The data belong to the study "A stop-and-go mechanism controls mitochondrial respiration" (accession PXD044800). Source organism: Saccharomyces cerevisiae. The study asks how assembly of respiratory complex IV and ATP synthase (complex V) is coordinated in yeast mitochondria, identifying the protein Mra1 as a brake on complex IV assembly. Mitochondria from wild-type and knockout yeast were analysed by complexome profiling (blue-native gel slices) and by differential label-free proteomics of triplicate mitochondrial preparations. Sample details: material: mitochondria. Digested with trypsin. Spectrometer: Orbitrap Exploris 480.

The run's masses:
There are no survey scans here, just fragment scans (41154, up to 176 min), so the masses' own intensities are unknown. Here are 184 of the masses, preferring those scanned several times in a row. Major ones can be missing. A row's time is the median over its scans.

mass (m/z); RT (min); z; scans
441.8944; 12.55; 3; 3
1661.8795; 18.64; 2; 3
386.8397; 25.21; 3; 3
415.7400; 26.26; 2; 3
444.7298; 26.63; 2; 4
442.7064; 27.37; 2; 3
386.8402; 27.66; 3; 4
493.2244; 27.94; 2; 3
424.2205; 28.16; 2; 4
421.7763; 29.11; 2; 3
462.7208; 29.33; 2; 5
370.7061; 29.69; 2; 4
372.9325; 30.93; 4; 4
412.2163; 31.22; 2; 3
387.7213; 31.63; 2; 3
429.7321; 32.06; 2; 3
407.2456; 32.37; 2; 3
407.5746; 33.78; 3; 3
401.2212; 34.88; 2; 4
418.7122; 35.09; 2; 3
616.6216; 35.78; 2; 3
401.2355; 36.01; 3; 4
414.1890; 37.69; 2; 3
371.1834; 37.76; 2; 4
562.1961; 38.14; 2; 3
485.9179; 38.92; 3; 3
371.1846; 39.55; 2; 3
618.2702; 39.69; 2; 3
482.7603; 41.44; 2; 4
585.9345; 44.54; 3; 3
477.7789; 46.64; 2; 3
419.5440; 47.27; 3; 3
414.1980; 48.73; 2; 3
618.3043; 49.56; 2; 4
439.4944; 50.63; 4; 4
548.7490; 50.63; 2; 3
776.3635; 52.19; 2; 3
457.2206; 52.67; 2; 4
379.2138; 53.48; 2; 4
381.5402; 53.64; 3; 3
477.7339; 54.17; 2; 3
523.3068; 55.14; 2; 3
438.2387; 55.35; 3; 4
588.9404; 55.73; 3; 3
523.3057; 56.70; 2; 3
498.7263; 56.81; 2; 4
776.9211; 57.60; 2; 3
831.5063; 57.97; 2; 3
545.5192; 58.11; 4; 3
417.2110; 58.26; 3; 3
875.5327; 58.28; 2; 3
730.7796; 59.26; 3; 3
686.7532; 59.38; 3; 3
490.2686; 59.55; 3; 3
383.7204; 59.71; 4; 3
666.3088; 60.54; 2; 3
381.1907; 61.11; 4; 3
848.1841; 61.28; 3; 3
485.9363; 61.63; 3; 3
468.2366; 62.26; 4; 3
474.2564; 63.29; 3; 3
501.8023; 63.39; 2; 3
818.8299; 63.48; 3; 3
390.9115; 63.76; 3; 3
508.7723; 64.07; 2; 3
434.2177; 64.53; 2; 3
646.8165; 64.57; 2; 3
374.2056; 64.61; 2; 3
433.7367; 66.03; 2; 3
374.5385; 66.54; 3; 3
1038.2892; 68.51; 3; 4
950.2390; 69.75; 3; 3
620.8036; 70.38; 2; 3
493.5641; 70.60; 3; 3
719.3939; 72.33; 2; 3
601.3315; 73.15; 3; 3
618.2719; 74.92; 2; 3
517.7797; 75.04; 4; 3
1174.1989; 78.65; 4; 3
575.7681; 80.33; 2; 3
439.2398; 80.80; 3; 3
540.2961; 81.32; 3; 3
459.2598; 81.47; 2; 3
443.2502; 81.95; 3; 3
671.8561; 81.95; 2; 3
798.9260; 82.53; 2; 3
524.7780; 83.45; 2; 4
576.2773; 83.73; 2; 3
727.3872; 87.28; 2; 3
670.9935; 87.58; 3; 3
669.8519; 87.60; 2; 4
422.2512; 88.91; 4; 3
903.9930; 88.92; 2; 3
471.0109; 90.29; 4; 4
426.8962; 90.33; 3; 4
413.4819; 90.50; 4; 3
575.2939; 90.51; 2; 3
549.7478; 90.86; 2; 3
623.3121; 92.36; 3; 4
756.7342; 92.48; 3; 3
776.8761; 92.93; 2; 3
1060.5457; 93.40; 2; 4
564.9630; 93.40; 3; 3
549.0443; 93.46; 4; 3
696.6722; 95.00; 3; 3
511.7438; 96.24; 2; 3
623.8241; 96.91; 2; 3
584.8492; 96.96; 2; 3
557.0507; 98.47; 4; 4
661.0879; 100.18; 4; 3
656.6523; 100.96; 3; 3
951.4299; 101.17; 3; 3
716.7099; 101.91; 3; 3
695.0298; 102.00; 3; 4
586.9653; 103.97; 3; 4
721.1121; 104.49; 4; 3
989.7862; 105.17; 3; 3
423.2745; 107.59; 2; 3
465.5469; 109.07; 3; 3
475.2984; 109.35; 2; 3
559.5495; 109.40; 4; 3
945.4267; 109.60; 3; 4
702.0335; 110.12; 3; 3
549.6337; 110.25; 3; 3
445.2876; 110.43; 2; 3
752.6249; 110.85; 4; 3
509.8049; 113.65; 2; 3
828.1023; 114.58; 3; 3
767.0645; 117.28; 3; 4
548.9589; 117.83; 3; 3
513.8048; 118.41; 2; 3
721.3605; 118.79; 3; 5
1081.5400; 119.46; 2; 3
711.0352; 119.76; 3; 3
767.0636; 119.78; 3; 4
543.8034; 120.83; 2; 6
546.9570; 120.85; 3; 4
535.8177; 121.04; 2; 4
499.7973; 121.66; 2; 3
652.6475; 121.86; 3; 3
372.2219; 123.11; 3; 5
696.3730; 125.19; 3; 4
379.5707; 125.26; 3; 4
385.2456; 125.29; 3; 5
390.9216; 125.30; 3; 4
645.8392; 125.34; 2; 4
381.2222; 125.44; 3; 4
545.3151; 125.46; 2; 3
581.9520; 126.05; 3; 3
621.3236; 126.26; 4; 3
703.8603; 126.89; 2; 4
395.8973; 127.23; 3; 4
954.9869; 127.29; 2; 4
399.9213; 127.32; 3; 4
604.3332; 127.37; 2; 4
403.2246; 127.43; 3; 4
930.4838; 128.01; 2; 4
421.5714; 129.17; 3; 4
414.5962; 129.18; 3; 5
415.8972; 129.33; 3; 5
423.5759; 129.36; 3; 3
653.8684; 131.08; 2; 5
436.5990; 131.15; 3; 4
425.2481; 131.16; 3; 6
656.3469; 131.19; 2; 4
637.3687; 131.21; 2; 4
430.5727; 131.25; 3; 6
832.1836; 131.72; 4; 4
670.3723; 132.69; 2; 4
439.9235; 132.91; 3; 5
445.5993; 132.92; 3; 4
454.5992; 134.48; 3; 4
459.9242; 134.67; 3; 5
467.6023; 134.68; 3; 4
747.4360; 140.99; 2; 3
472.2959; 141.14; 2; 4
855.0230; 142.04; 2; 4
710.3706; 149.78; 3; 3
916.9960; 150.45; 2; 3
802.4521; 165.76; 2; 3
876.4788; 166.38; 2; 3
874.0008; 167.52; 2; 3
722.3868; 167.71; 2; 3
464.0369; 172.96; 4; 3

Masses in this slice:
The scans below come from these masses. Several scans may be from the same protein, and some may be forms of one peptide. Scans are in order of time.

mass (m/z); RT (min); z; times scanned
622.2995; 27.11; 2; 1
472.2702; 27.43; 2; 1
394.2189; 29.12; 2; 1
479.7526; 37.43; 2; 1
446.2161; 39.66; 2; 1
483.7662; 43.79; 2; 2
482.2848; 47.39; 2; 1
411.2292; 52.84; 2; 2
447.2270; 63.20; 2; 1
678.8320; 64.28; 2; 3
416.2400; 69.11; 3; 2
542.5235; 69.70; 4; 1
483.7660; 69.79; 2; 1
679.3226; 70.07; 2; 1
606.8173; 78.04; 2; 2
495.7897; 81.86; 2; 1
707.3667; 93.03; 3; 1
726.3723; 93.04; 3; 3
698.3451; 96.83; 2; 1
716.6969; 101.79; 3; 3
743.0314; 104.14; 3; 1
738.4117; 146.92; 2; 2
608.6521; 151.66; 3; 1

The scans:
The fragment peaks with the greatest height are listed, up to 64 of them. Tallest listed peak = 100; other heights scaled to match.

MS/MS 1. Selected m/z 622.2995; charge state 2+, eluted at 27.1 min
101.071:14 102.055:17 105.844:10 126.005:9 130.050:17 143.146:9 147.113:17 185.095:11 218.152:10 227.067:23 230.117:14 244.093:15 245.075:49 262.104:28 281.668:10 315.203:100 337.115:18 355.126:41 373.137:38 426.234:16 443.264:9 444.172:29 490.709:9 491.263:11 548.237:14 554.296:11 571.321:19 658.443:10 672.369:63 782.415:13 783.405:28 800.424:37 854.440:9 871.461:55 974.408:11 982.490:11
Candidate peptides:
1. [+27.9949]-SEQAQTQQPAK (probable, 90%)
Fragment annotation:
101.071 14 immonium Q
102.055 17 immonium E
105.844 10 ?
126.005 9 ?
130.050 17 ?
143.146 9 ?
147.113 17 y1
185.095 11 ?
218.152 10 y2
227.067 23 b2-H2O
230.117 14 ?
244.093 15 ?
245.075 49 b2
262.104 28 ?
281.668 10 ?
315.203 100 y3
337.115 18 ?
355.126 41 b3-H2O
373.137 38 b3
426.234 16 y4-NH3
443.264 9 y4
444.172 29 b4
490.709 9 ?
491.263 11 y9-H2O 2+
548.237 14 ?
554.296 11 y5-NH3
571.321 19 y5
658.443 10 ?
672.369 63 y6
782.415 13 y7-H2O
783.405 28 y7-NH3
800.424 37 y7
854.440 9 y8-NH3
871.461 55 y8
974.408 11 ?
982.490 11 y9-NH3

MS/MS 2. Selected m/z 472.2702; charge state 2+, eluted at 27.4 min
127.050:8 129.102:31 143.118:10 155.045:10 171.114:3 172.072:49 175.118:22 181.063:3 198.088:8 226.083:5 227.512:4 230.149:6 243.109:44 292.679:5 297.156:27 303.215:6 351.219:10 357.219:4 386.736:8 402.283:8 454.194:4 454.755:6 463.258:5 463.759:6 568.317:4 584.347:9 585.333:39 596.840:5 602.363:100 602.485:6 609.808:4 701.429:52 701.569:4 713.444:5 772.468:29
Candidate peptides:
1. GNAVEAVKR (secure, 99%)
Fragment annotation:
127.050 8 ?
129.102 31 ?
143.118 10 int(AV-CO)
155.045 10 b2-NH3
171.114 3 int(AV)
172.072 49 b2
175.118 22 y1
181.063 3 ?
198.088 8 ?
226.083 5 b3-NH3
227.512 4 ?
230.149 6 ?
243.109 44 b3
292.679 5 y5-H2O 2+
297.156 27 ?
303.215 6 y2
351.219 10 y6 2+
357.219 4 ?
386.736 8 y7 2+
402.283 8 y3
454.194 4 b5-NH3
454.755 6 ?
463.258 5 ?
463.759 6 precursor-NH3 2+
568.317 4 ?
584.347 9 y5-H2O
585.333 39 y5-NH3
596.840 5 ?
602.363 100 y5
602.485 6 ?
609.808 4 ?
701.429 52 y6
701.569 4 ?
713.444 5 ?
772.468 29 y7

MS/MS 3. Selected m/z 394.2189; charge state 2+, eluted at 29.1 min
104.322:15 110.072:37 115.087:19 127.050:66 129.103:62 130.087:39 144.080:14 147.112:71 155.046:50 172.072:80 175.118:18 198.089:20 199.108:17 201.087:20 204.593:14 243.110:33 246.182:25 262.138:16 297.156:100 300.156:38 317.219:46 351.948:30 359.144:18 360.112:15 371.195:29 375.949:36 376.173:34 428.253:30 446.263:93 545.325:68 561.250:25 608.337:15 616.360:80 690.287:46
Against scan 2, this peptide measures about 156.10 Da lighter. Shared peaks include that scan's b2 and b3. Shifted by that mass: that scan's y2 to 147.112 (y1 here), y3 to 246.182 (y2 here), y5 to 446.263 (y4 here), y6 to 545.325 (y5 here), y7 to 616.360 (y6 here).
Candidate peptides:
1. GNAVEAVK (secure, 99%)
Fragment annotation:
104.322 15 ?
110.072 37 ?
115.087 19 ?
127.050 66 ?
129.103 62 y1-H2O
130.087 39 y1-NH3
144.080 14 ?
147.112 71 y1
155.046 50 b2-NH3
172.072 80 b2
175.118 18 ?
198.089 20 ?
199.108 17 ?
201.087 20 int(EA)
204.593 14 ?
243.110 33 b3
246.182 25 y2
262.138 16 ?
297.156 100 ?
300.156 38 int(AVE)
317.219 46 y3
351.948 30 ?
359.144 18 ?
360.112 15 ?
371.195 29 int(AVEA)
375.949 36 ?
376.173 34 ?
428.253 30 y4-H2O
446.263 93 y4
545.325 68 y5
561.250 25 ?
608.337 15 ?
616.360 80 y6
690.287 46 ?

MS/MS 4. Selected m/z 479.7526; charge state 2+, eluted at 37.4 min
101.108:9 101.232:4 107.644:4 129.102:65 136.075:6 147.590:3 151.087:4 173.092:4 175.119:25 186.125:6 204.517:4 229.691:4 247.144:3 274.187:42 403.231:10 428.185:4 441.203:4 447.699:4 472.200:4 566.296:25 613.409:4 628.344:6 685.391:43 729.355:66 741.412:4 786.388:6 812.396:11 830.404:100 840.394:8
Candidate peptides:
1. KTYYVER (secure, 99%)
Fragment annotation:
101.108 9 a1
101.232 4 ?
107.644 4 ?
129.102 65 ?
136.075 6 immonium Y
147.590 3 ?
151.087 4 ?
173.092 4 ?
175.119 25 y1
186.125 6 ?
204.517 4 ?
229.691 4 ?
247.144 3 ?
274.187 42 ?
403.231 10 y3
428.185 4 int(TYY)
441.203 4 ?
447.699 4 ?
472.200 4 ?
566.296 25 y4
613.409 4 ?
628.344 6 ?
685.391 43 ?
729.355 66 y5
741.412 4 ?
786.388 6 ?
812.396 11 y6-H2O
830.404 100 y6
840.394 8 ?

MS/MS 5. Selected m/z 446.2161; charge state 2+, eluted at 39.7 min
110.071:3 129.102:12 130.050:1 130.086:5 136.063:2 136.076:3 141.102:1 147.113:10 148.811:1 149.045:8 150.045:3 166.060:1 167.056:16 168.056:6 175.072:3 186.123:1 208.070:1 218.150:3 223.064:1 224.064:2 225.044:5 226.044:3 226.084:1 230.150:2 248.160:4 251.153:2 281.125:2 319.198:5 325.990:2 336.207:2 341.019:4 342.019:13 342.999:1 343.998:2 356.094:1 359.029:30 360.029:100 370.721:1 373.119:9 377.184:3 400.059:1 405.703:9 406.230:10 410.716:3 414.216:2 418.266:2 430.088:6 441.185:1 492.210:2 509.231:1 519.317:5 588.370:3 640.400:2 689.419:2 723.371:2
Candidate peptides:
1. [-17.0265]-QNM[+15.9949]LSATK (secure, 99%)
Fragment annotation:
110.071 3 ?
129.102 12 y1-H2O
130.050 1 ?
130.086 5 y1-NH3
136.063 2 ?
136.076 3 ?
141.102 1 ?
147.113 10 y1
148.811 1 ?
149.045 8 ?
150.045 3 ?
166.060 1 ?
167.056 16 ?
168.056 6 ?
175.072 3 ?
186.123 1 ?
208.070 1 b2-H2O
218.150 3 ?
223.064 1 ?
224.064 2 ?
225.044 5 ?
226.044 3 ?
226.084 1 b2
230.150 2 y2-H2O
248.160 4 y2
251.153 2 y5-H2O 2+
281.125 2 ?
319.198 5 y3
325.990 2 ?
336.207 2 ?
341.019 4 ?
342.019 13 ?
342.999 1 ?
343.998 2 ?
356.094 1 b3-NH3
359.029 30 ?
360.029 100 ?
370.721 1 ?
373.119 9 b3
377.184 3 ?
400.059 1 ?
405.703 9 ?
406.230 10 y4
410.716 3 ?
414.216 2 precursor-CH4SO 2+
418.266 2 ?
430.088 6 ?
441.185 1 ?
492.210 2 ?
509.231 1 b5-CH4SO
519.317 5 y5
588.370 3 ?
640.400 2 ?
689.419 2 ?
723.371 2 ?

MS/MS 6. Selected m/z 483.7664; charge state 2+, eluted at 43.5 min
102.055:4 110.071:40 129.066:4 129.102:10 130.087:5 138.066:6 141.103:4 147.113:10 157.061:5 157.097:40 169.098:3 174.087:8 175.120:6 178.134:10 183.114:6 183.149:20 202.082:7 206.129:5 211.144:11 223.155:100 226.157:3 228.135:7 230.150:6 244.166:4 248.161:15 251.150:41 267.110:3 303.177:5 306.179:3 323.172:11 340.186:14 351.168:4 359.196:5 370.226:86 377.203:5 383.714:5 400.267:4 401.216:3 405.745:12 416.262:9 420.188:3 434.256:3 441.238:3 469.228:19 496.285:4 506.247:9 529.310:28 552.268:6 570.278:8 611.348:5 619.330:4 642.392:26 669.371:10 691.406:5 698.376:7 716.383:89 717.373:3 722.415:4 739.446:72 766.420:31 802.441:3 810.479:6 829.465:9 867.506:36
Candidate peptides:
1. HIPLEETK (secure, 99%)
Fragment annotation:
102.055 4 immonium E
110.071 40 immonium H
129.066 4 ?
129.102 10 y1-H2O
130.087 5 y1-NH3
138.066 6 ?
141.103 4 ?
147.113 10 y1
157.061 5 ?
157.097 40 ?
169.098 3 ?
174.087 8 ?
175.120 6 ?
178.134 10 ?
183.114 6 ?
183.149 20 ?
202.082 7 ?
206.129 5 ?
211.144 11 ?
223.155 100 a2
226.157 3 ?
228.135 7 ?
230.150 6 y2-H2O
244.166 4 ?
248.161 15 y2
251.150 41 b2
267.110 3 ?
303.177 5 ?
306.179 3 ?
323.172 11 ?
340.186 14 int(PLE)
351.168 4 ?
359.196 5 y3-H2O
370.226 86 ?
377.203 5 y3
383.714 5 ?
400.267 4 ?
401.216 3 ?
405.745 12 ?
416.262 9 ?
420.188 3 ?
434.256 3 ?
441.238 3 ?
469.228 19 int(PLEE)
496.285 4 ?
506.247 9 y4
529.310 28 ?
552.268 6 ?
570.278 8 int(PLEET)
611.348 5 ?
619.330 4 y5
642.392 26 ?
669.371 10 ?
691.406 5 ?
698.376 7 y6-H2O
716.383 89 y6
717.373 3 ?
722.415 4 ?
739.446 72 ?
766.420 31 ?
802.441 3 ?
810.479 6 ?
829.465 9 y7
867.506 36 ?

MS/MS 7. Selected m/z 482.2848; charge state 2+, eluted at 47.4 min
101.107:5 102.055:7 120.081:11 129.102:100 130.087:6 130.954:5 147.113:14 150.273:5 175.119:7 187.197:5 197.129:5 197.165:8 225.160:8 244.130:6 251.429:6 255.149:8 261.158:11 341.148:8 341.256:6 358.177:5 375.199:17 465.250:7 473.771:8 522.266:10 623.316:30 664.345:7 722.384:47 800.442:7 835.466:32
Candidate peptides:
1. KLVTFNNK (secure, 99%)
Fragment annotation:
101.107 5 a1
102.055 7 ?
120.081 11 immonium F
129.102 100 y1-H2O
130.087 6 y1-NH3
130.954 5 ?
147.113 14 y1
150.273 5 ?
175.119 7 ?
187.197 5 ?
197.129 5 ?
197.165 8 ?
225.160 8 b2-NH3
244.130 6 y2-NH3
251.429 6 ?
255.149 8 ?
261.158 11 y2
341.148 8 ?
341.256 6 b3
358.177 5 y3-NH3
375.199 17 y3
465.250 7 ?
473.771 8 precursor-NH3 2+
522.266 10 y4
623.316 30 y5
664.345 7 ?
722.384 47 y6
800.442 7 ?
835.466 32 y7

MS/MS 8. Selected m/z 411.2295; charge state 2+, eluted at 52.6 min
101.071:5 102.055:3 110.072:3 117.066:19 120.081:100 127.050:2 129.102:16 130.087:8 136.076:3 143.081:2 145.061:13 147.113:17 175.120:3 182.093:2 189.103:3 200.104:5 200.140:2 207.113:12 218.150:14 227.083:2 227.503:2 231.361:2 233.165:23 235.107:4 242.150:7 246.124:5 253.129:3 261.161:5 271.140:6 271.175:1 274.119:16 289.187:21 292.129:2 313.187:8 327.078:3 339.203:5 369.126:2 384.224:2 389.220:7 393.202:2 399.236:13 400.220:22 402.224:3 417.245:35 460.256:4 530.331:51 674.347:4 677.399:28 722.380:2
Candidate peptides:
1. GSFIQAAK (secure, 99%)
Fragment annotation:
101.071 5 immonium Q
102.055 3 ?
110.072 3 ?
117.066 19 a2
120.081 100 immonium F
127.050 2 b2-H2O
129.102 16 y1-H2O
130.087 8 y1-NH3
136.076 3 ?
143.081 2 int(AA)
145.061 13 b2
147.113 17 y1
175.120 3 ?
182.093 2 ?
189.103 3 ?
200.104 5 int(QA)
200.140 2 y2-H2O
207.113 12 int(SF-CO)
218.150 14 y2
227.083 2 ?
227.503 2 ?
231.361 2 ?
233.165 23 int(FI-CO)
235.107 4 int(SF)
242.150 7 int(IQ)
246.124 5 ?
253.129 3 ?
261.161 5 int(FI)
271.140 6 int(QAA)
271.175 1 y3-H2O
274.119 16 b3-H2O
289.187 21 y3
292.129 2 b3
313.187 8 int(IQA)
327.078 3 ?
339.203 5 y6 2+
369.126 2 ?
384.224 2 int(IQAA)
389.220 7 int(FIQ)
393.202 2 ?
399.236 13 y4-H2O
400.220 22 y4-NH3
402.224 3 precursor-H2O 2+
417.245 35 y4
460.256 4 int(FIQA)
530.331 51 y5
674.347 4 ?
677.399 28 y6
722.380 2 ?

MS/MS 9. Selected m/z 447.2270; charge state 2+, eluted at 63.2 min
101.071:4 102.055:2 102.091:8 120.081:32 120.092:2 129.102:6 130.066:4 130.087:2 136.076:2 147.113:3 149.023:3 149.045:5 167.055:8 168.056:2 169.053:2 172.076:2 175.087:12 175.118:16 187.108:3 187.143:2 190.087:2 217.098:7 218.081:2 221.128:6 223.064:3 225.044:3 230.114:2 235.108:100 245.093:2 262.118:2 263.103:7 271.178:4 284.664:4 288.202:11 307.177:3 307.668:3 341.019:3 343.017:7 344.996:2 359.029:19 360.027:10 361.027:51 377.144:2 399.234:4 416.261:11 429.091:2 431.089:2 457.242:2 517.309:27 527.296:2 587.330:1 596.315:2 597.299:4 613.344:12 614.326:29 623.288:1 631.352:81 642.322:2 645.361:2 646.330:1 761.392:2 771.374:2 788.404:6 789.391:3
Candidate peptides:
1. DFNTQLR (secure, 99%)
Fragment annotation:
101.071 4 immonium Q
102.055 2 ?
102.091 8 ?
120.081 32 immonium F
120.092 2 ?
129.102 6 ?
130.066 4 ?
130.087 2 ?
136.076 2 ?
147.113 3 ?
149.023 3 ?
149.045 5 ?
167.055 8 ?
168.056 2 ?
169.053 2 ?
172.076 2 ?
175.087 12 ?
175.118 16 y1
187.108 3 ?
187.143 2 ?
190.087 2 ?
217.098 7 ?
218.081 2 ?
221.128 6 ?
223.064 3 ?
225.044 3 ?
230.114 2 int(TQ)
235.108 100 a2
245.093 2 b2-H2O
262.118 2 int(FN)
263.103 7 b2
271.178 4 y2-NH3
284.664 4 ?
288.202 11 y2
307.177 3 y5-H2O 2+
307.668 3 y5-NH3 2+
341.019 3 ?
343.017 7 ?
344.996 2 ?
359.029 19 ?
360.027 10 ?
361.027 51 ?
377.144 2 b3
399.234 4 y3-NH3
416.261 11 y3
429.091 2 ?
431.089 2 ?
457.242 2 int(NTQL)
517.309 27 y4
527.296 2 ?
587.330 1 ?
596.315 2 ?
597.299 4 ?
613.344 12 y5-H2O
614.326 29 y5-NH3
623.288 1 ?
631.352 81 y5
642.322 2 ?
645.361 2 ?
646.330 1 ?
761.392 2 y6-NH3
771.374 2 ?
788.404 6 ?
789.391 3 ?

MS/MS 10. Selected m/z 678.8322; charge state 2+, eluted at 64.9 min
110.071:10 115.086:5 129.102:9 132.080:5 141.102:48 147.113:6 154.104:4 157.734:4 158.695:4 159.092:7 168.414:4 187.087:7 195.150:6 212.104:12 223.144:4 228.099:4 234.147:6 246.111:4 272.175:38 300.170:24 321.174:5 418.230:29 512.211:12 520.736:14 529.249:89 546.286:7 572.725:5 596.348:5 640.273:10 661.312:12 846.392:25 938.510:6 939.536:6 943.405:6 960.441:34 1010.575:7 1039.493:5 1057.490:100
Candidate peptides:
1. LWPNGQDQPSSK (secure, 99%)
Fragment annotation:
110.071 10 ?
115.086 5 ?
129.102 9 y1-H2O
132.080 5 ?
141.102 48 ?
147.113 6 y1
154.104 4 ?
157.734 4 ?
158.695 4 ?
159.092 7 immonium W
168.414 4 ?
187.087 7 ?
195.150 6 ?
212.104 12 int(PN)
223.144 4 ?
228.099 4 ?
234.147 6 y2
246.111 4 ?
272.175 38 a2
300.170 24 b2
321.174 5 y3
418.230 29 y4
512.211 12 int(PNGQD)
520.736 14 y10-NH3 2+
529.249 89 y10 2+
546.286 7 y5
572.725 5 ?
596.348 5 ?
640.273 10 ?
661.312 12 y6
846.392 25 y8
938.510 6 ?
939.536 6 ?
943.405 6 y9-NH3
960.441 34 y9
1010.575 7 ?
1039.493 5 y10-H2O
1057.490 100 y10

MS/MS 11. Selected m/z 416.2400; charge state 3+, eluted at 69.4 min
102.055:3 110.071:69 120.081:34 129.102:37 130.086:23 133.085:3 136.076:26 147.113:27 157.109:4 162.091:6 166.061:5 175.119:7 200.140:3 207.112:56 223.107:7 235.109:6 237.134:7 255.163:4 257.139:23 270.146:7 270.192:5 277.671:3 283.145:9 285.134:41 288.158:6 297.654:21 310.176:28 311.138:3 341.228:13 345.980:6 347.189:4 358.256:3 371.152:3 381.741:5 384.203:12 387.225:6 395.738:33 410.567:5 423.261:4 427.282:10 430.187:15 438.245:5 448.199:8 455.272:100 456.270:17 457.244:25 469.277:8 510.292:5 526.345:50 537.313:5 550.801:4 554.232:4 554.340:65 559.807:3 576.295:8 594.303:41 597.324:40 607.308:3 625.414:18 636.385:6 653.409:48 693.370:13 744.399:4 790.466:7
Candidate peptides:
1. RIANVVHFYK (secure, 99%)
Fragment annotation:
102.055 3 ?
110.071 69 immonium H
120.081 34 immonium F
129.102 37 y1-H2O
130.086 23 y1-NH3
133.085 3 ?
136.076 26 immonium Y
147.113 27 y1
157.109 4 ?
162.091 6 ?
166.061 5 ?
175.119 7 ?
200.140 3 ?
207.112 56 ?
223.107 7 ?
235.109 6 ?
237.134 7 int(VH)
255.163 4 ?
257.139 23 int(HF-CO)
270.146 7 ?
270.192 5 b2
277.671 3 b5 2+
283.145 9 int(FY-CO)
285.134 41 int(HF)
288.158 6 ?
297.654 21 y4 2+
310.176 28 y2
311.138 3 int(FY)
341.228 13 b3
345.980 6 ?
347.189 4 y5 2+
358.256 3 ?
371.152 3 ?
381.741 5 ?
384.203 12 int(VHF)
387.225 6 b7-NH3 2+
395.738 33 b7 2+
410.567 5 precursor-NH3 3+
423.261 4 ?
427.282 10 ?
430.187 15 ?
438.245 5 b4-NH3
448.199 8 int(HFY)
455.272 100 b4
456.270 17 ?
457.244 25 y3
469.277 8 ?
510.292 5 ?
526.345 50 a5
537.313 5 b5-NH3
550.801 4 b9 2+
554.232 4 ?
554.340 65 b5
559.807 3 ?
576.295 8 y4-H2O
594.303 41 y4
597.324 40 ?
607.308 3 ?
625.414 18 a6
636.385 6 b6-NH3
653.409 48 b6
693.370 13 y5
744.399 4 ?
790.466 7 b7

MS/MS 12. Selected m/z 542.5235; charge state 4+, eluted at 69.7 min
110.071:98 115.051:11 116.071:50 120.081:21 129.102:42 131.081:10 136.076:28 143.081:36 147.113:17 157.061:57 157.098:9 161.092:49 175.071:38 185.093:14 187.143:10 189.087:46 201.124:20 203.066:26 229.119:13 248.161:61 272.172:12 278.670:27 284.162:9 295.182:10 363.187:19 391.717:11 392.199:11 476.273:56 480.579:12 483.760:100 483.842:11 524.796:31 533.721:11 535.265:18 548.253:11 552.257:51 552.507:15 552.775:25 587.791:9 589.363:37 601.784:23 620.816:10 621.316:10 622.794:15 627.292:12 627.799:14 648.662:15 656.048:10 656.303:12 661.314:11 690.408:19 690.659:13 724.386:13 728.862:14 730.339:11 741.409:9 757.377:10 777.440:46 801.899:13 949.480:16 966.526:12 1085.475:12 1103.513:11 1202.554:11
Candidate peptides:
1. STPSKDSNKN[+0.9840]GSSVSTILDTK (favoured, 75%)
2. STPSKDSN[+0.9840]KNGSSVSTILDTK (outside chance, 15%)
Fragment annotation (top candidate):
110.071 98 ?
115.051 11 ?
116.071 50 y2-NH3 2+
120.081 21 ?
129.102 42 y1-H2O
131.081 10 ?
136.076 28 ?
143.081 36 ?
147.113 17 y1
157.061 57 ?
157.098 9 ?
161.092 49 a2
175.071 38 ?
185.093 14 ?
187.143 10 ?
189.087 46 b2
201.124 20 ?
203.066 26 ?
229.119 13 ?
248.161 61 y2
272.172 12 ?
278.670 27 ?
284.162 9 ?
295.182 10 y5 2+
363.187 19 y3
391.717 11 ?
392.199 11 ?
476.273 56 y4
480.579 12 ?
483.760 100 ?
483.842 11 ?
524.796 31 ?
533.721 11 ?
535.265 18 ?
548.253 11 ?
552.257 51 ?
552.507 15 ?
552.775 25 ?
587.791 9 ?
589.363 37 y5
601.784 23 ?
620.816 10 ?
621.316 10 ?
622.794 15 ?
627.292 12 ?
627.799 14 ?
648.662 15 ?
656.048 10 ?
656.303 12 ?
661.314 11 ?
690.408 19 y6
690.659 13 ?
724.386 13 ?
728.862 14 ?
730.339 11 b15-H2O 2+
741.409 9 ?
757.377 10 ?
777.440 46 y7
801.899 13 ?
949.480 16 ?
966.526 12 ?
1085.475 12 ?
1103.513 11 ?
1202.554 11 ?

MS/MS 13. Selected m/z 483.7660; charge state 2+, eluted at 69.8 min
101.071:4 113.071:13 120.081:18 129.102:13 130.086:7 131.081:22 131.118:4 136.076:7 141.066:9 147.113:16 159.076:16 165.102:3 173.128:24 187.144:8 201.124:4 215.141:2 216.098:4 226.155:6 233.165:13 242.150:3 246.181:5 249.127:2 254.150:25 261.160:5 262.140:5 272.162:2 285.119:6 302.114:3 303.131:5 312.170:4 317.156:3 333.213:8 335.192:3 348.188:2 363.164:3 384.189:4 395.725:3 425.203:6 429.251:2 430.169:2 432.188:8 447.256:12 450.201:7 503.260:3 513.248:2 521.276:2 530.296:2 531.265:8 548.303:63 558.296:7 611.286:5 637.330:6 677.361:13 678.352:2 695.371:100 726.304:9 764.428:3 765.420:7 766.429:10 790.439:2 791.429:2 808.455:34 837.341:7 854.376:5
Candidate peptides:
1. GTLFTNSVK (secure, 99%)
Fragment annotation:
101.071 4 ?
113.071 13 ?
120.081 18 immonium F
129.102 13 y1-H2O
130.086 7 y1-NH3
131.081 22 a2
131.118 4 ?
136.076 7 ?
141.066 9 b2-H2O
147.113 16 y1
159.076 16 b2
165.102 3 ?
173.128 24 ?
187.144 8 ?
201.124 4 ?
215.141 2 ?
216.098 4 int(TN)
226.155 6 ?
233.165 13 int(LF-CO)
242.150 3 ?
246.181 5 y2
249.127 2 ?
254.150 25 b3-H2O
261.160 5 int(LF)
262.140 5 ?
272.162 2 b3
285.119 6 int(TNS-H2O)
302.114 3 ?
303.131 5 int(TNS)
312.170 4 ?
317.156 3 ?
333.213 8 y3
335.192 3 ?
348.188 2 y6 2+
363.164 3 int(FTN)
384.189 4 ?
395.725 3 y7-H2O 2+
425.203 6 ?
429.251 2 ?
430.169 2 ?
432.188 8 ?
447.256 12 y4
450.201 7 int(FTNS)
503.260 3 ?
513.248 2 ?
521.276 2 ?
530.296 2 y5-H2O
531.265 8 ?
548.303 63 y5
558.296 7 ?
611.286 5 ?
637.330 6 ?
677.361 13 y6-H2O
678.352 2 ?
695.371 100 y6
726.304 9 ?
764.428 3 ?
765.420 7 ?
766.429 10 ?
790.439 2 y7-H2O
791.429 2 y7-NH3
808.455 34 y7
837.341 7 ?
854.376 5 ?

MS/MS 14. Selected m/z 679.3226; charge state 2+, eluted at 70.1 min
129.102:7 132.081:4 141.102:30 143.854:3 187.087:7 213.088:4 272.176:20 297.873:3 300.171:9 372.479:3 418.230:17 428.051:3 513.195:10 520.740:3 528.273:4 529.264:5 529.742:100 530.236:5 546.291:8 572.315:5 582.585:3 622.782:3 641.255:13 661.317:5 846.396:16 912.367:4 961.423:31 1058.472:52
Relative to scan 10, the neutral mass is about 0.98 Da heavier. Shared peaks include scan 10's b2, y4, y5, y6 and y8. Moved by the same mass, divided by the ion's charge: that scan's y9 to 961.423, y10 to 1058.472, y10 2+ to 529.742.
Candidate peptides:
1. LWPN[+0.9840]GQDQPSSK (secure, 99%)
Fragment annotation:
129.102 7 y1-H2O
132.081 4 ?
141.102 30 ?
143.854 3 ?
187.087 7 ?
213.088 4 int(PN[+0.9840])
272.176 20 a2
297.873 3 ?
300.171 9 b2
372.479 3 ?
418.230 17 y4
428.051 3 ?
513.195 10 int(PN[+0.9840]GQD)
520.740 3 y10-H2O 2+
528.273 4 y5-H2O
529.264 5 y5-NH3
529.742 100 y10 2+
530.236 5 ?
546.291 8 y5
572.315 5 ?
582.585 3 ?
622.782 3 y11 2+
641.255 13 int(PN[+0.9840]GQDQ)
661.317 5 y6
846.396 16 y8
912.367 4 ?
961.423 31 y9
1058.472 52 y10

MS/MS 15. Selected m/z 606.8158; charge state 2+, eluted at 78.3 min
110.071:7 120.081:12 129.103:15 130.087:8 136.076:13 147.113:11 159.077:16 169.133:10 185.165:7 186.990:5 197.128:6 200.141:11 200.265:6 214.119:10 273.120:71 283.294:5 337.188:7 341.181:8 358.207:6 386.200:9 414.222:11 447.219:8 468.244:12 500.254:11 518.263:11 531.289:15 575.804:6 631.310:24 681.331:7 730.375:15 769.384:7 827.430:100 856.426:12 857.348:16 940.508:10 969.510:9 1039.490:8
Candidate peptides:
1. TGNLPVYSAYK (secure, 99%)
Fragment annotation:
110.071 7 ?
120.081 12 ?
129.103 15 y1-H2O
130.087 8 y1-NH3
136.076 13 immonium Y
147.113 11 y1
159.077 16 b2
169.133 10 int(PV-CO)
185.165 7 ?
186.990 5 ?
197.128 6 int(PV)
200.141 11 ?
200.265 6 ?
214.119 10 ?
273.120 71 b3
283.294 5 ?
337.188 7 ?
341.181 8 ?
358.207 6 a4
386.200 9 b4
414.222 11 y7 2+
447.219 8 ?
468.244 12 y4
500.254 11 ?
518.263 11 int(PVYSA)
531.289 15 ?
575.804 6 ?
631.310 24 y5
681.331 7 ?
730.375 15 y6
769.384 7 ?
827.430 100 y7
856.426 12 ?
857.348 16 ?
940.508 10 y8
969.510 9 ?
1039.490 8 ?
Likely co-fragmented peptide: GGVVNM[+15.9949]EFLSTHPASTR, 3+, precursor 606.96. Ions: b3 = 214.119, y5 = 531.289, y8 = 856.426, y9 = 969.510

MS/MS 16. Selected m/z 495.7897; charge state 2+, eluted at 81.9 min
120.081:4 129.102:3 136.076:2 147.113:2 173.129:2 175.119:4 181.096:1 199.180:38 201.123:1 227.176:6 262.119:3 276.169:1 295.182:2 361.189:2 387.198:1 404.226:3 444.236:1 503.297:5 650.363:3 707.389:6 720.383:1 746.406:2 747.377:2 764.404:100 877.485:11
Candidate peptides:
1. LIGGFVQTR (secure, 99%)
Fragment annotation:
120.081 4 immonium F
129.102 3 ?
136.076 2 ?
147.113 2 ?
173.129 2 ?
175.119 4 y1
181.096 1 ?
199.180 38 a2
201.123 1 ?
227.176 6 b2
262.119 3 int(GGF)
276.169 1 y2
295.182 2 ?
361.189 2 int(GGFV)
387.198 1 y3-NH3
404.226 3 y3
444.236 1 ?
503.297 5 y4
650.363 3 y5
707.389 6 y6
720.383 1 ?
746.406 2 y7-H2O
747.377 2 y7-NH3
764.404 100 y7
877.485 11 y8

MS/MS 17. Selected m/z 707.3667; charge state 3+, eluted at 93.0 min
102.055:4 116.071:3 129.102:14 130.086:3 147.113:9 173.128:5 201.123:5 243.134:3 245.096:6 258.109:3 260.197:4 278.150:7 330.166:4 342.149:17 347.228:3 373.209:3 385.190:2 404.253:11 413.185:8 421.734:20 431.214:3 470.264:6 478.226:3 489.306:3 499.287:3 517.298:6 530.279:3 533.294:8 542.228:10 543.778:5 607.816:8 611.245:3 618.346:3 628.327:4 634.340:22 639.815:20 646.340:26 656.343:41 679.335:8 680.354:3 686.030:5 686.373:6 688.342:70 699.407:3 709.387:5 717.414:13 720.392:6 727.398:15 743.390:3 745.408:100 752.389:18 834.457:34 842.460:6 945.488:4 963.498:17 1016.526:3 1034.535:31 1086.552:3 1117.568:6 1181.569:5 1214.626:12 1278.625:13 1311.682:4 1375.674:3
Candidate peptides:
1. MSAQKAPKWYPSEDVAALK (probable, 85%)
2. something unlisted (outside chance, 15%)
Fragment annotation:
102.055 4 immonium E
116.071 3 ?
129.102 14 y1-H2O
130.086 3 y1-NH3
147.113 9 y1
173.128 5 ?
201.123 5 ?
243.134 3 ?
245.096 6 ?
258.109 3 ?
260.197 4 y2
278.150 7 ?
330.166 4 ?
342.149 17 ?
347.228 3 ?
373.209 3 y7 2+
385.190 2 ?
404.253 11 ?
413.185 8 ?
421.734 20 b8 2+
431.214 3 ?
470.264 6 ?
478.226 3 ?
489.306 3 ?
499.287 3 ?
517.298 6 ?
530.279 3 ?
533.294 8 ?
542.228 10 ?
543.778 5 ?
607.816 8 ?
611.245 3 ?
618.346 3 ?
628.327 4 ?
634.340 22 ?
639.815 20 y11 2+
646.340 26 ?
656.343 41 ?
679.335 8 b12-H2O 2+
680.354 3 ?
686.030 5 ?
686.373 6 ?
688.342 70 b12 2+
699.407 3 ?
709.387 5 ?
717.414 13 ?
720.392 6 ?
727.398 15 y7-H2O
743.390 3 y13-H2O 2+
745.408 100 y7
752.389 18 y13 2+
834.457 34 ?
842.460 6 b8
945.488 4 ?
963.498 17 ?
1016.526 3 ?
1034.535 31 ?
1086.552 3 ?
1117.568 6 ?
1181.569 5 ?
1214.626 12 ?
1278.625 13 y11
1311.682 4 ?
1375.674 3 b12

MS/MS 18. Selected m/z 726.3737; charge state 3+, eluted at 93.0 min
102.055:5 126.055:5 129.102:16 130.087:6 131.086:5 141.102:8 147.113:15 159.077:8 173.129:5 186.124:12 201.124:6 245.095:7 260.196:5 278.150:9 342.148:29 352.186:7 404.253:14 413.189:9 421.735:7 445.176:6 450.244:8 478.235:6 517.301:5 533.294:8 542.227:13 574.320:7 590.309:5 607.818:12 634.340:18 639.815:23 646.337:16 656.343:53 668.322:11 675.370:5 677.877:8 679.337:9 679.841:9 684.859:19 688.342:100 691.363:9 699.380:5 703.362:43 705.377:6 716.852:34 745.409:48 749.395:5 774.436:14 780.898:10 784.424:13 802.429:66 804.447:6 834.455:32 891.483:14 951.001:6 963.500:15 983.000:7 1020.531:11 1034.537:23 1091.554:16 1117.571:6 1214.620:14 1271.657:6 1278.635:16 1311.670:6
Candidate peptides: unknown

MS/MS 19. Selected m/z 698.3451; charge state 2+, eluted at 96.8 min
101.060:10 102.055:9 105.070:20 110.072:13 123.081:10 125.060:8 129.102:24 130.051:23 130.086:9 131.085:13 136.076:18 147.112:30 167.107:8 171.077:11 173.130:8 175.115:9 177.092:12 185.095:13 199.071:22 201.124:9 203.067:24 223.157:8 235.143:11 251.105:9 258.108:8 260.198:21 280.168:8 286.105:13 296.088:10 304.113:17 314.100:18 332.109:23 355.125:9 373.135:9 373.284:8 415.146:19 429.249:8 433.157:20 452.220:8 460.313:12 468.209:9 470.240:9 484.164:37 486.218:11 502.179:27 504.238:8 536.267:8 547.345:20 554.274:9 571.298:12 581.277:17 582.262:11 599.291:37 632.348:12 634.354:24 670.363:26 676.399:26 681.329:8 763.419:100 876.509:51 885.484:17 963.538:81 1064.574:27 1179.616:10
Candidate peptides:
1. [+42.0106]-SSDTSLSESSLLK (secure, 99%)
Fragment annotation:
101.060 10 ?
102.055 9 a1
105.070 20 ?
110.072 13 ?
123.081 10 ?
125.060 8 ?
129.102 24 y1-H2O
130.051 23 b1
130.086 9 y1-NH3
131.085 13 ?
136.076 18 ?
147.112 30 y1
167.107 8 ?
171.077 11 ?
173.130 8 int(SL-CO)
175.115 9 ?
177.092 12 ?
185.095 13 ?
199.071 22 b2-H2O
201.124 9 int(SL)
203.067 24 int(SD)
223.157 8 ?
235.143 11 ?
251.105 9 ?
258.108 8 ?
260.198 21 y2
280.168 8 ?
286.105 13 ?
296.088 10 ?
304.113 17 a3
314.100 18 b3-H2O
332.109 23 b3
355.125 9 ?
373.135 9 ?
373.284 8 y3
415.146 19 b4-H2O
429.249 8 ?
433.157 20 b4
452.220 8 ?
460.313 12 y4
468.209 9 ?
470.240 9 ?
484.164 37 ?
486.218 11 ?
502.179 27 b5-H2O
504.238 8 ?
536.267 8 ?
547.345 20 y5
554.274 9 ?
571.298 12 ?
581.277 17 ?
582.262 11 ?
599.291 37 ?
632.348 12 ?
634.354 24 ?
670.363 26 ?
676.399 26 y6
681.329 8 ?
763.419 100 y7
876.509 51 y8
885.484 17 ?
963.538 81 y9
1064.574 27 y10
1179.616 10 y11

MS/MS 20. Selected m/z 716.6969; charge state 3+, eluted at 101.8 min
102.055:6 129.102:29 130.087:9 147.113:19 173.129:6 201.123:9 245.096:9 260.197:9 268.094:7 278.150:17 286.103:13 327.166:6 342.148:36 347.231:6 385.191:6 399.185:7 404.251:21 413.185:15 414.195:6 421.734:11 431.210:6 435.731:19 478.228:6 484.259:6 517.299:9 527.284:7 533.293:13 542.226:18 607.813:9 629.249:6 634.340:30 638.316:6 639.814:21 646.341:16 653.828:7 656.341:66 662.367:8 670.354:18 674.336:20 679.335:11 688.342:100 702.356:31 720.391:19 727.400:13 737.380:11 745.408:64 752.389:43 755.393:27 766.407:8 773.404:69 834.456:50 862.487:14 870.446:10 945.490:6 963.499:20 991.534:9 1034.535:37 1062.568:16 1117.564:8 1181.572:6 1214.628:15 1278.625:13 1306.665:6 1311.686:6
Candidate peptides: not identified

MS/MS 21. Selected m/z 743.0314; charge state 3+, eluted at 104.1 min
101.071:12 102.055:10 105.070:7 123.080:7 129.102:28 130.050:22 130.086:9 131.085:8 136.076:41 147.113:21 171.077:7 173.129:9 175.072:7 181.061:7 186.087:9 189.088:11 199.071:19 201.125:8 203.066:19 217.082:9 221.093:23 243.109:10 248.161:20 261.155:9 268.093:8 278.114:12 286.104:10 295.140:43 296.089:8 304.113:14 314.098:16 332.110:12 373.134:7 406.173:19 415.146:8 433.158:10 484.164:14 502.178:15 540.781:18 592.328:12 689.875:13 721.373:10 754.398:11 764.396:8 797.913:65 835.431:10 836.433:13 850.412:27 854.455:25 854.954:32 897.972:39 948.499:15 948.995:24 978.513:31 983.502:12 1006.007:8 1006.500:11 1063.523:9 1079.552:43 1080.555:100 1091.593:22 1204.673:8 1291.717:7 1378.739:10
Against scan 19, the neutral mass is about 831.40 Da heavier. Recurring here: scan 19's b1, b3, b4 and y1. Shifted by that mass: that scan's y2 to 1091.593 (y10 here), y3 to 1204.673 (y11 here), y4 to 1291.717 (y12 here), y5 to 1378.739 (y13 here).
Candidate peptides:
1. [+42.0106]-SSDTSLSESSLLKEESGSLTK (secure, 99%)
Fragment annotation:
101.071 12 ?
102.055 10 a1
105.070 7 ?
123.080 7 ?
129.102 28 y1-H2O
130.050 22 b1
130.086 9 y1-NH3
131.085 8 ?
136.076 41 ?
147.113 21 y1
171.077 7 ?
173.129 9 int(SL-CO)
175.072 7 int(SS)
181.061 7 ?
186.087 9 ?
189.088 11 a2
199.071 19 b2-H2O
201.125 8 int(SL)
203.066 19 int(SD)
217.082 9 b2
221.093 23 ?
243.109 10 ?
248.161 20 y2
261.155 9 ?
268.093 8 ?
278.114 12 ?
286.104 10 ?
295.140 43 ?
296.089 8 ?
304.113 14 a3
314.098 16 b3-H2O
332.110 12 b3
373.134 7 ?
406.173 19 ?
415.146 8 b4-H2O
433.158 10 b4
484.164 14 ?
502.178 15 b5-H2O
540.781 18 ?
592.328 12 y6
689.875 13 y13 2+
721.373 10 y7
754.398 11 y14 2+
764.396 8 ?
797.913 65 y15 2+
835.431 10 ?
836.433 13 ?
850.412 27 y8
854.455 25 y16 2+
854.954 32 y16 2+ iso1
897.972 39 y17 2+
948.499 15 y18 2+
948.995 24 y18 2+ iso1
978.513 31 y9
983.502 12 ?
1006.007 8 y19 2+
1006.500 11 ?
1063.523 9 ?
1079.552 43 ?
1080.555 100 ?
1091.593 22 y10
1204.673 8 y11
1291.717 7 y12
1378.739 10 y13

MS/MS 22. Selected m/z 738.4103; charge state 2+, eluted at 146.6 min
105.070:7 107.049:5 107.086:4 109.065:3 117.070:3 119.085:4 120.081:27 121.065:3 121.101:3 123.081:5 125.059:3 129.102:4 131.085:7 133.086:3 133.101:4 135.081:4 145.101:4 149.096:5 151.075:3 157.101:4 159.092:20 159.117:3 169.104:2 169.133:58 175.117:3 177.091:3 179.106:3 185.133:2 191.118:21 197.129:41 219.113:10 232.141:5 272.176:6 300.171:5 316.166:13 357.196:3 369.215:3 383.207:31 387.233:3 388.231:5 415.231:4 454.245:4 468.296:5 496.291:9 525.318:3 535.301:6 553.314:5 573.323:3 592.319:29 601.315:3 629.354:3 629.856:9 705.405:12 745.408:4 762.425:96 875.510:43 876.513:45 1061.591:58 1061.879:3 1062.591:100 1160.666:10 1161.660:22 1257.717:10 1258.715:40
Candidate peptides:
1. AFPVWLGIGFGVGR (secure, 99%)
Fragment annotation:
105.070 7 ?
107.049 5 ?
107.086 4 ?
109.065 3 ?
117.070 3 ?
119.085 4 ?
120.081 27 immonium F
121.065 3 ?
121.101 3 ?
123.081 5 ?
125.059 3 ?
129.102 4 ?
131.085 7 ?
133.086 3 ?
133.101 4 ?
135.081 4 ?
145.101 4 ?
149.096 5 ?
151.075 3 ?
157.101 4 ?
159.092 20 immonium W
159.117 3 ?
169.104 2 ?
169.133 58 int(PV-CO)
175.117 3 y1
177.091 3 ?
179.106 3 ?
185.133 2 ?
191.118 21 a2
197.129 41 int(PV)
219.113 10 b2
232.141 5 y2
272.176 6 int(WL-CO)
300.171 5 int(WL)
316.166 13 b3
357.196 3 ?
369.215 3 ?
383.207 31 int(PVW)
387.233 3 ?
388.231 5 y4
415.231 4 b4
454.245 4 ?
468.296 5 ?
496.291 9 int(PVWL)
525.318 3 ?
535.301 6 y5
553.314 5 int(PVWLG)
573.323 3 a5
592.319 29 y6
601.315 3 b5
629.354 3 y12 2+
629.856 9 ?
705.405 12 y7
745.408 4 y8-NH3
762.425 96 y8
875.510 43 y9
876.513 45 y9 iso1
1061.591 58 y10
1061.879 3 ?
1062.591 100 ?
1160.666 10 y11
1161.660 22 ?
1257.717 10 y12
1258.715 40 ?

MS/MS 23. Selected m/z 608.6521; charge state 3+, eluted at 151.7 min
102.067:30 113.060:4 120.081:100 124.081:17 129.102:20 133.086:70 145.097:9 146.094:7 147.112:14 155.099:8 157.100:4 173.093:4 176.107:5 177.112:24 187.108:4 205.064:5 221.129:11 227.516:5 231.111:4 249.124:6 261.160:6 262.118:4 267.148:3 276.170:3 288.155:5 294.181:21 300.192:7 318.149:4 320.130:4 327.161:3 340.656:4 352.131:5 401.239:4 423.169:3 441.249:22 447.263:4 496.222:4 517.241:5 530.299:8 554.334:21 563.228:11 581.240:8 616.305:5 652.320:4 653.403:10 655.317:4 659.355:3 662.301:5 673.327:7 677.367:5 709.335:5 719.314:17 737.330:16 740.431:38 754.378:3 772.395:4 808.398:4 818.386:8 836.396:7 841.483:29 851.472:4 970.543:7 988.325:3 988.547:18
Candidate peptides:
1. TAM[+15.9949]GFGVGVFTSVLFFK (secure, 99%)
Fragment annotation:
102.067 30 ?
113.060 4 ?
120.081 100 immonium F
124.081 17 ?
129.102 20 y1-H2O
133.086 70 ?
145.097 9 a2
146.094 7 ?
147.112 14 y1
155.099 8 ?
157.100 4 ?
173.093 4 b2
176.107 5 ?
177.112 24 ?
187.108 4 int(SV)
205.064 5 int(M[+15.9949]G)
221.129 11 y3 2+
227.516 5 ?
231.111 4 int(FT-H2O)
249.124 6 int(FT)
261.160 6 int(LF)
262.118 4 int(GFG)
267.148 3 ?
276.170 3 y2-H2O
288.155 5 int(TSV)
294.181 21 y2
300.192 7 int(SVL)
318.149 4 ?
320.130 4 b3
327.161 3 ?
340.656 4 ?
352.131 5 int(M[+15.9949]GF)
401.239 4 int(TSVL)
423.169 3 int(AM[+15.9949]GF)
441.249 22 y3
447.263 4 int(SVLF)
496.222 4 ?
517.241 5 b6-CH4SO
530.299 8 ?
554.334 21 y4
563.228 11 b6-H2O
581.240 8 b6
616.305 5 b7-CH4SO
652.320 4 ?
653.403 10 y5
655.317 4 ?
659.355 3 ?
662.301 5 b7-H2O
673.327 7 b8-CH4SO
677.367 5 ?
709.335 5 a8
719.314 17 b8-H2O
737.330 16 b8
740.431 38 y6
754.378 3 ?
772.395 4 b9-CH4SO
808.398 4 a9
818.386 8 b9-H2O
836.396 7 b9
841.483 29 y7
851.472 4 ?
970.543 7 y8-H2O
988.325 3 ?
988.547 18 y8

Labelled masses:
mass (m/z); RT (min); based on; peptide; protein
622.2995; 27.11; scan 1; [+27.9949]-SEQAQTQQPAK; MIC10
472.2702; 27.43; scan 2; GNAVEAVKR; IMG2
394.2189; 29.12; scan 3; GNAVEAVK; IMG2
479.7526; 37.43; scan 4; KTYYVER; IMG2
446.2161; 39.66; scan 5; [-17.0265]-QNM[+15.9949]LSATK; CRC1
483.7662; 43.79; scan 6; HIPLEETK; MTC3
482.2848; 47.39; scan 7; KLVTFNNK; CRC1
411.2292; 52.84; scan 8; GSFIQAAK; CRC1
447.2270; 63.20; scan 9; DFNTQLR; CBP3
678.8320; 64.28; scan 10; LWPNGQDQPSSK; HXT6 (or a close relative)
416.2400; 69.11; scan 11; RIANVVHFYK; ATP17
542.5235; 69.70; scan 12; STPSKDSNKN[+0.9840]GSSVSTILDTK (uncertain); MIC10
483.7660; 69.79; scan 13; GTLFTNSVK; CRC1
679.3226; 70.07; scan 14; LWPN[+0.9840]GQDQPSSK; HXT6 (or a close relative)
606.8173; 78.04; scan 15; TGNLPVYSAYK; IMG2
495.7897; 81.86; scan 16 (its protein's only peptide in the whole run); LIGGFVQTR; TIM12 (rests on one peptide)
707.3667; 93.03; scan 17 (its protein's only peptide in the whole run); MSAQKAPKWYPSEDVAALK; RPL6A (rests on one peptide)
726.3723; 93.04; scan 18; no label; -
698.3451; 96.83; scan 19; [+42.0106]-SSDTSLSESSLLK; CRC1
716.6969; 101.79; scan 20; no label; -
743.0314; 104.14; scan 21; [+42.0106]-SSDTSLSESSLLKEESGSLTK; CRC1
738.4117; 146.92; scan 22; AFPVWLGIGFGVGR; MIC10
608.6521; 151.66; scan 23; TAM[+15.9949]GFGVGVFTSVLFFK; MIC10

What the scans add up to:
- Scans 1, 12, 22 and 23: 4 peptides of MICOS complex subunit MIC10 (MIC10, Q96VH5). These scans cover residues 2-33, 45-61 and 64-77 of its 97 residues.
- Scans 2, 3, 4 and 15: 4 peptides of Large ribosomal subunit protein mL49 (IMG2, P25642). These scans cover residues 64-70, 73-83 and 132-140 of its 146 residues.
- Scans 5, 7, 8, 13, 19 and 21: 6 peptides of Mitochondrial carnitine carrier (CRC1, Q12289). These scans cover residues 2-22, 88-96, 125-132, 175-182 and 274-281 of its 327 residues.